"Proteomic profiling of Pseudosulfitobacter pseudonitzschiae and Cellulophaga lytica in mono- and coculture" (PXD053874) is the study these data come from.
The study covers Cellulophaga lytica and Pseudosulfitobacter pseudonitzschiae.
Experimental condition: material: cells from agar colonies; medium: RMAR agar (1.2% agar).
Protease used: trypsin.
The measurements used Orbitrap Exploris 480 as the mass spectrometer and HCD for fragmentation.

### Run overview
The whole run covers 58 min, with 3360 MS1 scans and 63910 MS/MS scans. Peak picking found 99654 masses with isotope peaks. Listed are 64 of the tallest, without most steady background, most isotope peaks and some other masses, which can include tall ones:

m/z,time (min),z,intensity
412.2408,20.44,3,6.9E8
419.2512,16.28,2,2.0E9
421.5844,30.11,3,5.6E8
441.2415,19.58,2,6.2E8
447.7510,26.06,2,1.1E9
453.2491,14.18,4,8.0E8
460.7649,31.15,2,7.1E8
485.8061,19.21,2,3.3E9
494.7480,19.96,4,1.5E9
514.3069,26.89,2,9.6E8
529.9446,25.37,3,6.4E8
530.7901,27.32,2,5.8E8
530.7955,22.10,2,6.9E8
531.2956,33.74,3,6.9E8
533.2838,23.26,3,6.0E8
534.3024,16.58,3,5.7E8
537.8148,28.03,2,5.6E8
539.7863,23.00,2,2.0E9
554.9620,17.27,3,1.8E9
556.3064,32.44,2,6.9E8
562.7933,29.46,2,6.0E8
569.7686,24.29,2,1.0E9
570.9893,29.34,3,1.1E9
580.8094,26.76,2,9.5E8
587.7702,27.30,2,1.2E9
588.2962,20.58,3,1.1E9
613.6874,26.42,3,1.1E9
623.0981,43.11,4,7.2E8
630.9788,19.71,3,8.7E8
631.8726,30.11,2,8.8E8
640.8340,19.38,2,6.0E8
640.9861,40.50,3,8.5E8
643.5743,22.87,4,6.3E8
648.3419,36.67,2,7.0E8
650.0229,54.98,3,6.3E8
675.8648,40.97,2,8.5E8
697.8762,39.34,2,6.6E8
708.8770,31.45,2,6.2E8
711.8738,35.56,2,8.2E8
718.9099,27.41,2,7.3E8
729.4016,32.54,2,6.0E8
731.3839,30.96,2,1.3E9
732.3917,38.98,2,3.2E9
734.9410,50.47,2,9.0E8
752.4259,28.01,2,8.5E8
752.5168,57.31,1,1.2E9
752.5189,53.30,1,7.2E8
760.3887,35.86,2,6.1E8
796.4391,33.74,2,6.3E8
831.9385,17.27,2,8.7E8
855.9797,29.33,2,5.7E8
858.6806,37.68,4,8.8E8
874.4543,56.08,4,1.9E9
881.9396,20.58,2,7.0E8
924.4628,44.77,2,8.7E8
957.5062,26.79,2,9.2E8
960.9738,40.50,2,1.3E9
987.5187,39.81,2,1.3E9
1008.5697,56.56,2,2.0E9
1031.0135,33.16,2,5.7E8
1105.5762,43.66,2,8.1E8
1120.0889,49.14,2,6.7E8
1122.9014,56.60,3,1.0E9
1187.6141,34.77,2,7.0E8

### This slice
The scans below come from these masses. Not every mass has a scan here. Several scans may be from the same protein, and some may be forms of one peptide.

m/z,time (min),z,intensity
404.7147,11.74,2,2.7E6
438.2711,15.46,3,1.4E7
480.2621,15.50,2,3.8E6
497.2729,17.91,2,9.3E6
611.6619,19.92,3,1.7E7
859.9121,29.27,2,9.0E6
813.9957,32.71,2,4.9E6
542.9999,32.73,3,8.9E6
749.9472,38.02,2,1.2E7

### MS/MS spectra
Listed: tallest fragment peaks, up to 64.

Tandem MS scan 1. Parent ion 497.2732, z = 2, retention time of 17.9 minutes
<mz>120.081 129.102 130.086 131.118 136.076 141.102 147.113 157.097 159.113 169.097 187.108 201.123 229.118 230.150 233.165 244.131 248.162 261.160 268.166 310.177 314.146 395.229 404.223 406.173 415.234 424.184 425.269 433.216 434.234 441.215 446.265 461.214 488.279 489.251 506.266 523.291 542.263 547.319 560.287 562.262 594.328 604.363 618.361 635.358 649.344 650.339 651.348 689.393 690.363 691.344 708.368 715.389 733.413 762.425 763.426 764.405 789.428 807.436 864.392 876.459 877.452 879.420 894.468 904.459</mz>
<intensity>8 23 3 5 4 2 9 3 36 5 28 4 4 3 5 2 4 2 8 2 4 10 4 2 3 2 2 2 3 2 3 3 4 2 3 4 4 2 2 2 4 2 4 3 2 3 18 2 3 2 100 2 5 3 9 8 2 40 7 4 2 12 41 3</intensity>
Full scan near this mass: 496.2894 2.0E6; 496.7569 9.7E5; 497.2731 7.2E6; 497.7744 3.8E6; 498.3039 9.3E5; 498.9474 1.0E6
Assignment: VSVGGAQFTK, probability 99%
Protein: Alpha-2-macroglobulin domain protein (Celly_1124, F0RFK4)
Peak labels: 147.113 y1, 248.162 y2, 395.229 y3, 523.291 y4, 594.328 y5, 651.348 y6, 708.368 y7, 807.436 y8, 404.223 y8++, 894.468 y9, 187.108 b2, 129.102 y1-H2O, 130.086 y1-NH3, 230.150 y2-H2O, 506.266 y4-NH3, 690.363 y7-H2O, 691.344 y7-NH3, 789.428 y8-H2O, 876.459 y9-H2O, 169.097 b2-H2O, 268.166 b3-H2O, 159.113 a2, 157.097 int VG, 244.131 int SVG, 314.146 int GGAQ, 120.081 imm F

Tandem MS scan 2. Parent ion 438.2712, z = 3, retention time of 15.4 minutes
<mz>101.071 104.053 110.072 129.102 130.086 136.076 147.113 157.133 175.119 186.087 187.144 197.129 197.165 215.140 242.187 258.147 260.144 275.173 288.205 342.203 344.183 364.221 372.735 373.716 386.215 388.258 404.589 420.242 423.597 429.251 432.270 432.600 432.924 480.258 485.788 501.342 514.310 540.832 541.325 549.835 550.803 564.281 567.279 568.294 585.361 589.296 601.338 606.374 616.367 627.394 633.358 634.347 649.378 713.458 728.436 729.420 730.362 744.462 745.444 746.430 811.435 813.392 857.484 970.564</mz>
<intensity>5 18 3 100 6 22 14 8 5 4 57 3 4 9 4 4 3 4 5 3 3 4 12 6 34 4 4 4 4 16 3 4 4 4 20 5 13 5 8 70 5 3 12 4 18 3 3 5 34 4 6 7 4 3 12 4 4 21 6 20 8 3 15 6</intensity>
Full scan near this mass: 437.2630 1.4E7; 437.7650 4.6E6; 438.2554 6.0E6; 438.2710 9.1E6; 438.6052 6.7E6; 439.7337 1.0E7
Assignment: TIKIETIKPNR, probability 99%
Protein: Alpha-2-macroglobulin domain protein (Celly_1124, F0RFK4)
Peak labels: 175.119 y1, 386.215 y3, 514.310 y4, 627.394 y5, 728.436 y6, 857.484 y7, 970.564 y8, 485.788 y8++, 549.835 y9++, 606.374 y10++, 404.589 y10+++, 215.140 b2, 585.361 b5, 420.242 y7-H2O++, 540.832 y9-H2O++, 541.325 y9-NH3++, 197.129 b2-H2O, 187.144 a2, 432.270 parent-H2O+++, 242.187 int IK, 344.183 int IET
Probable co-eluting peptide: MKDLLQK, 2+, precursor 438.26. Ions: 147.113 y1, 260.144 b2, 275.173 y2, 388.258 y3, 501.342 y4, 601.338 b5, 616.367 y5, 744.462 y6

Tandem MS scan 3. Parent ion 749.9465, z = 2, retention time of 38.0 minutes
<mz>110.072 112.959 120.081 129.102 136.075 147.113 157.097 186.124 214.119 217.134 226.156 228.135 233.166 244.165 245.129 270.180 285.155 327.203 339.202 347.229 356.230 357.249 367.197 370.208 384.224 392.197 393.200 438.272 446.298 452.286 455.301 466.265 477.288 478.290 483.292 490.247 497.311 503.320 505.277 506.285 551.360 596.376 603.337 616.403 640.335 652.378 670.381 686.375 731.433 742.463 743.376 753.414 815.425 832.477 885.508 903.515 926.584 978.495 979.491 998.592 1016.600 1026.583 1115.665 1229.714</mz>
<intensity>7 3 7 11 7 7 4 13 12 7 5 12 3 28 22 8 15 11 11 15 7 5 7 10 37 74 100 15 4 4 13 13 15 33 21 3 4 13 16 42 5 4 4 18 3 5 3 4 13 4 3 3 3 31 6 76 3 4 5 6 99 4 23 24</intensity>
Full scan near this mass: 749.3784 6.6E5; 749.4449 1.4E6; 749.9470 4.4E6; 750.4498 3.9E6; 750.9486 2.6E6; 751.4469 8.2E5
Assignment: VGINVLATDIGVTVK, probability 99%
Protein: Alpha-2-macroglobulin domain protein (Celly_1124, F0RFK4)
Peak labels: 147.113 y1, 347.229 y3, 446.298 y4, 503.320 y5, 616.403 y6, 731.433 y7, 832.477 y8, 903.515 y9, 1016.600 y10, 1115.665 y11, 1229.714 y12, 157.097 b2, 270.180 b3, 384.224 b4, 483.292 b5, 596.376 b6, 885.508 y9-H2O, 998.592 y10-H2O, 367.197 b4-NH3, 466.265 b5-NH3, 129.102 a2, 356.230 a4, 455.301 a5, 186.124 int NV-CO, 214.119 int NV, 228.135 int IN, 285.155 int GIN, 327.203 int INV

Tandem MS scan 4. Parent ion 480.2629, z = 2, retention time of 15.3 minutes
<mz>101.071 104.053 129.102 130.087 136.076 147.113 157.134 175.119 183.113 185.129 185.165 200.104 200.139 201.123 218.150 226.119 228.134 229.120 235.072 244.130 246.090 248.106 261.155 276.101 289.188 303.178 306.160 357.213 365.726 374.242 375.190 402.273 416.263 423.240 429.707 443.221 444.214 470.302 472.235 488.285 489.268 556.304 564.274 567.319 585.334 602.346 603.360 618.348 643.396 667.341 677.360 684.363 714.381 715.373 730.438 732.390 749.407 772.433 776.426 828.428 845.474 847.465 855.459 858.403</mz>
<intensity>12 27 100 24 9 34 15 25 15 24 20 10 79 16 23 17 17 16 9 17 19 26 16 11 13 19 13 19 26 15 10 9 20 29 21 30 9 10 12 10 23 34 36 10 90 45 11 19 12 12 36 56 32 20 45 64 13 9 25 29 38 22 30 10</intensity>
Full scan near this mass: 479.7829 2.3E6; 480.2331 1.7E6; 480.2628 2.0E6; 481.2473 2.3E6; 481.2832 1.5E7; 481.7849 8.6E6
Assignment: NLNTDIAAK, probability 99%
Protein: Alpha-2-macroglobulin domain protein (Celly_1124, F0RFK4)
Peak labels: 147.113 y1, 218.150 y2, 289.188 y3, 402.273 y4, 618.348 y6, 732.390 y7, 845.474 y8, 423.240 y8++, 228.134 b2, 443.221 b4, 129.102 y1-H2O, 130.087 y1-NH3, 201.123 y2-NH3, 714.381 y7-H2O, 200.139 a2
Probable co-eluting peptide: LDKLDLNK, 2+, precursor 479.78. Ions: 229.120 b2, 261.155 y2, 357.213 b3, 374.242 y3, 470.302 b4, 489.268 y4

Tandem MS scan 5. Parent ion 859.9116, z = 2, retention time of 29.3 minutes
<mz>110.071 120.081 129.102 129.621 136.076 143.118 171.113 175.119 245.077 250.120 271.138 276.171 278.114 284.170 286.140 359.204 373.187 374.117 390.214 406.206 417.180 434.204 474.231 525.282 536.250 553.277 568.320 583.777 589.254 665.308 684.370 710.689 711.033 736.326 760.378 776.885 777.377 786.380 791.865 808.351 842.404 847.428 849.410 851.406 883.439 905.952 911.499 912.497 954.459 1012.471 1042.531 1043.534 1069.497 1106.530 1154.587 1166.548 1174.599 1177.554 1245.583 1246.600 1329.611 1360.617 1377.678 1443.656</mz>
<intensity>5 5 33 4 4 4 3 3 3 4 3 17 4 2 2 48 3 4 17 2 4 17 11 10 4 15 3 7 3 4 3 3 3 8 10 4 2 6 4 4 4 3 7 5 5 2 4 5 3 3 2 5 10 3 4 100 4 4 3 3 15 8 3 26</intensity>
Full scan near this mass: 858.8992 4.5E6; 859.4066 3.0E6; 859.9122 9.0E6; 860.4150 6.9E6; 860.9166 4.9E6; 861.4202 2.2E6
Assignment: FKNYPGYIFDDPSR, probability 99%
Protein: Alpha-2-macroglobulin domain protein (Celly_1124, F0RFK4)
Peak labels: 175.119 y1, 359.204 y3, 474.231 y4, 589.254 y5, 736.326 y6, 849.410 y7, 1012.471 y8, 1069.497 y9, 1166.548 y10, 583.777 y10++, 1329.611 y11, 665.308 y11++, 1443.656 y12, 786.380 y13++, 276.171 b2, 390.214 b3, 553.277 b4, 1245.583 b10, 1360.617 b11, 777.377 y13-H2O++, 373.187 b3-NH3, 536.250 b4-NH3, 525.282 a4, 851.406 parent-NH3++, 250.120 int NY-CO, 278.114 int NY, 406.206 int KNY, 120.081 imm F, 136.076 imm Y

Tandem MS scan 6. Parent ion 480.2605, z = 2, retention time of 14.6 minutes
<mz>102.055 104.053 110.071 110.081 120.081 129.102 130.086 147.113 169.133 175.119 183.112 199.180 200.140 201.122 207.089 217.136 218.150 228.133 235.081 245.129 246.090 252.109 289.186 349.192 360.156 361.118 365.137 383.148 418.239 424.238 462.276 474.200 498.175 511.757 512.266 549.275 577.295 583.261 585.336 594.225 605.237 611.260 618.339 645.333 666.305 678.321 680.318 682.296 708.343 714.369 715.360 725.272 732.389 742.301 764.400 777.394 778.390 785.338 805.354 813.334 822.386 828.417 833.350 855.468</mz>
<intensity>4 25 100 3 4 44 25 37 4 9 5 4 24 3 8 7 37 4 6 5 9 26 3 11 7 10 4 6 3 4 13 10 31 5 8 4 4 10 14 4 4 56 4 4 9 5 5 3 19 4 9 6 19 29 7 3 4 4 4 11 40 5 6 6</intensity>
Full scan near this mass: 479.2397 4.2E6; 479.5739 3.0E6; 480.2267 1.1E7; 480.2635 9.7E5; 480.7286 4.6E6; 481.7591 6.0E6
Same precursor as scan 4. Recurring here: that scan's b2, y1, y2, y3, y6 and y7.
Assignment: NLNTDIAAK, probability 99%
Protein: Alpha-2-macroglobulin domain protein (Celly_1124, F0RFK4)
Peak labels: 147.113 y1, 218.150 y2, 289.186 y3, 618.339 y6, 732.389 y7, 228.133 b2, 129.102 y1-H2O, 130.086 y1-NH3, 201.122 y2-NH3, 714.369 y7-H2O, 715.360 y7-NH3, 200.140 a2
Probable co-eluting peptide: HNMDLMAK, 2+, precursor 480.23. Ions: 252.109 b2, 349.192 y3, 383.148 b3, 462.276 y4, 498.175 b4, 611.260 b5, 708.343 y6, 742.301 b6, 813.334 b7, 822.386 y7

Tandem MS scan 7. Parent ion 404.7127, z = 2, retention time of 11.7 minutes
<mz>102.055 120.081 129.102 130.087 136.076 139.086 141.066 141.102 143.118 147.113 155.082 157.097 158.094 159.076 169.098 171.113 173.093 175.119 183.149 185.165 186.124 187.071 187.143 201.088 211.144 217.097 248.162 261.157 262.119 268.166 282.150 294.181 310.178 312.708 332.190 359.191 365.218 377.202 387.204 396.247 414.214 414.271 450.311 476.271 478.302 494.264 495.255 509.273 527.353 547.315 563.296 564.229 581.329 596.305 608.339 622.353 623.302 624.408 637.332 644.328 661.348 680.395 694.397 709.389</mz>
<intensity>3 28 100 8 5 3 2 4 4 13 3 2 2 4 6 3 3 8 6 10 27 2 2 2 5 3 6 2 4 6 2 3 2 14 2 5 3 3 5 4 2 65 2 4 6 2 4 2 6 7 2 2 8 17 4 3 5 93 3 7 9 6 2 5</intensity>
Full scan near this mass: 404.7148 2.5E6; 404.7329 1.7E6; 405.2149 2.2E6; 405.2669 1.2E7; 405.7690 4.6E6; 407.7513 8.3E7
Assignment: FNAVETK, probability 90%
Protein: Alpha-2-macroglobulin domain protein (Celly_1124, F0RFK4)
Peak labels: 147.113 y1, 248.162 y2, 377.202 y3, 476.271 y4, 547.315 y5, 661.348 y6, 262.119 b2, 129.102 y1-H2O, 130.087 y1-NH3, 359.191 y3-H2O, 644.328 y6-NH3, 414.214 b4-H2O, 102.055 imm E, 120.081 imm F

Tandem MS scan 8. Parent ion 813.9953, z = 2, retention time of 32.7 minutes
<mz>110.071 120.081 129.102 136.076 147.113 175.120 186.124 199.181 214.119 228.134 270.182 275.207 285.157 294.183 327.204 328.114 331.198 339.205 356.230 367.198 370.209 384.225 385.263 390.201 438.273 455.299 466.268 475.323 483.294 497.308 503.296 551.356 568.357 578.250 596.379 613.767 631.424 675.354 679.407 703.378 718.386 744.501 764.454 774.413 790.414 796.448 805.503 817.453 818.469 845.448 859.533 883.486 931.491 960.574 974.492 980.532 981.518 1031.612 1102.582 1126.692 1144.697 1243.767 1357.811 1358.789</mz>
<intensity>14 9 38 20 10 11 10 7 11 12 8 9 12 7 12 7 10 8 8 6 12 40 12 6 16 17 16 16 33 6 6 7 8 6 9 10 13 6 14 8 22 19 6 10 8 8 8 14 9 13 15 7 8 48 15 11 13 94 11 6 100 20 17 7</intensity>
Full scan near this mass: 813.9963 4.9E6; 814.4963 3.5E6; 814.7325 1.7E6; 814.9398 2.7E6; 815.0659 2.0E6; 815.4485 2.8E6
Compared with scan 3, the neutral mass is about 128.10 Da heavier. Shared peaks include scan 3's b3, b4, b5, b6 and y1. Moved by the same mass: that scan's y3 to 475.323 (y4 here), y6 to 744.501 (y7 here), y7 to 859.533 (y8 here), y8 to 960.574 (y9 here), y9 to 1031.612 (y10 here).
Assignment: VGINVLATDIGVTVKK, probability 99%
Protein: Alpha-2-macroglobulin domain protein (Celly_1124, F0RFK4)
Peak labels: 147.113 y1, 275.207 y2, 475.323 y4, 744.501 y7, 859.533 y8, 960.574 y9, 1031.612 y10, 1144.697 y11, 1243.767 y12, 1357.811 y13, 679.407 y13++, 764.454 y15++, 270.182 b3, 384.225 b4, 483.294 b5, 596.379 b6, 883.486 b9, 1126.692 y11-H2O, 367.198 b4-NH3, 466.268 b5-NH3, 129.102 a2, 356.230 a4, 455.299 a5, 186.124 int NV-CO, 214.119 int NV, 228.134 int IN, 285.157 int GIN, 327.204 int INV

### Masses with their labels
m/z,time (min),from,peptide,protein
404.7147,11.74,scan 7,FNAVETK,Alpha-2-macroglobulin domain protein (F0RFK4)
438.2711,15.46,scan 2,TIKIETIKPNR,Alpha-2-macroglobulin domain protein (F0RFK4)
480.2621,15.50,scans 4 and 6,NLNTDIAAK,Alpha-2-macroglobulin domain protein (F0RFK4)
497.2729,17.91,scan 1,VSVGGAQFTK,Alpha-2-macroglobulin domain protein (F0RFK4)
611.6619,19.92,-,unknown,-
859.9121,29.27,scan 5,FKNYPGYIFDDPSR,Alpha-2-macroglobulin domain protein (F0RFK4)
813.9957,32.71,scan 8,VGINVLATDIGVTVKK,Alpha-2-macroglobulin domain protein (F0RFK4)
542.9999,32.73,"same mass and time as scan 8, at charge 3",VGINVLATDIGVTVKK,Alpha-2-macroglobulin domain protein (F0RFK4)
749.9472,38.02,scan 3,VGINVLATDIGVTVK,Alpha-2-macroglobulin domain protein (F0RFK4)

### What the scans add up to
- Scans 1, 2, 3, 4, 5, 6, 7 and 8: 7 peptides of Alpha-2-macroglobulin domain protein (Celly_1124, F0RFK4). These scans cover residues 503-518, 689-709 and 743-772 of its 1836 residues.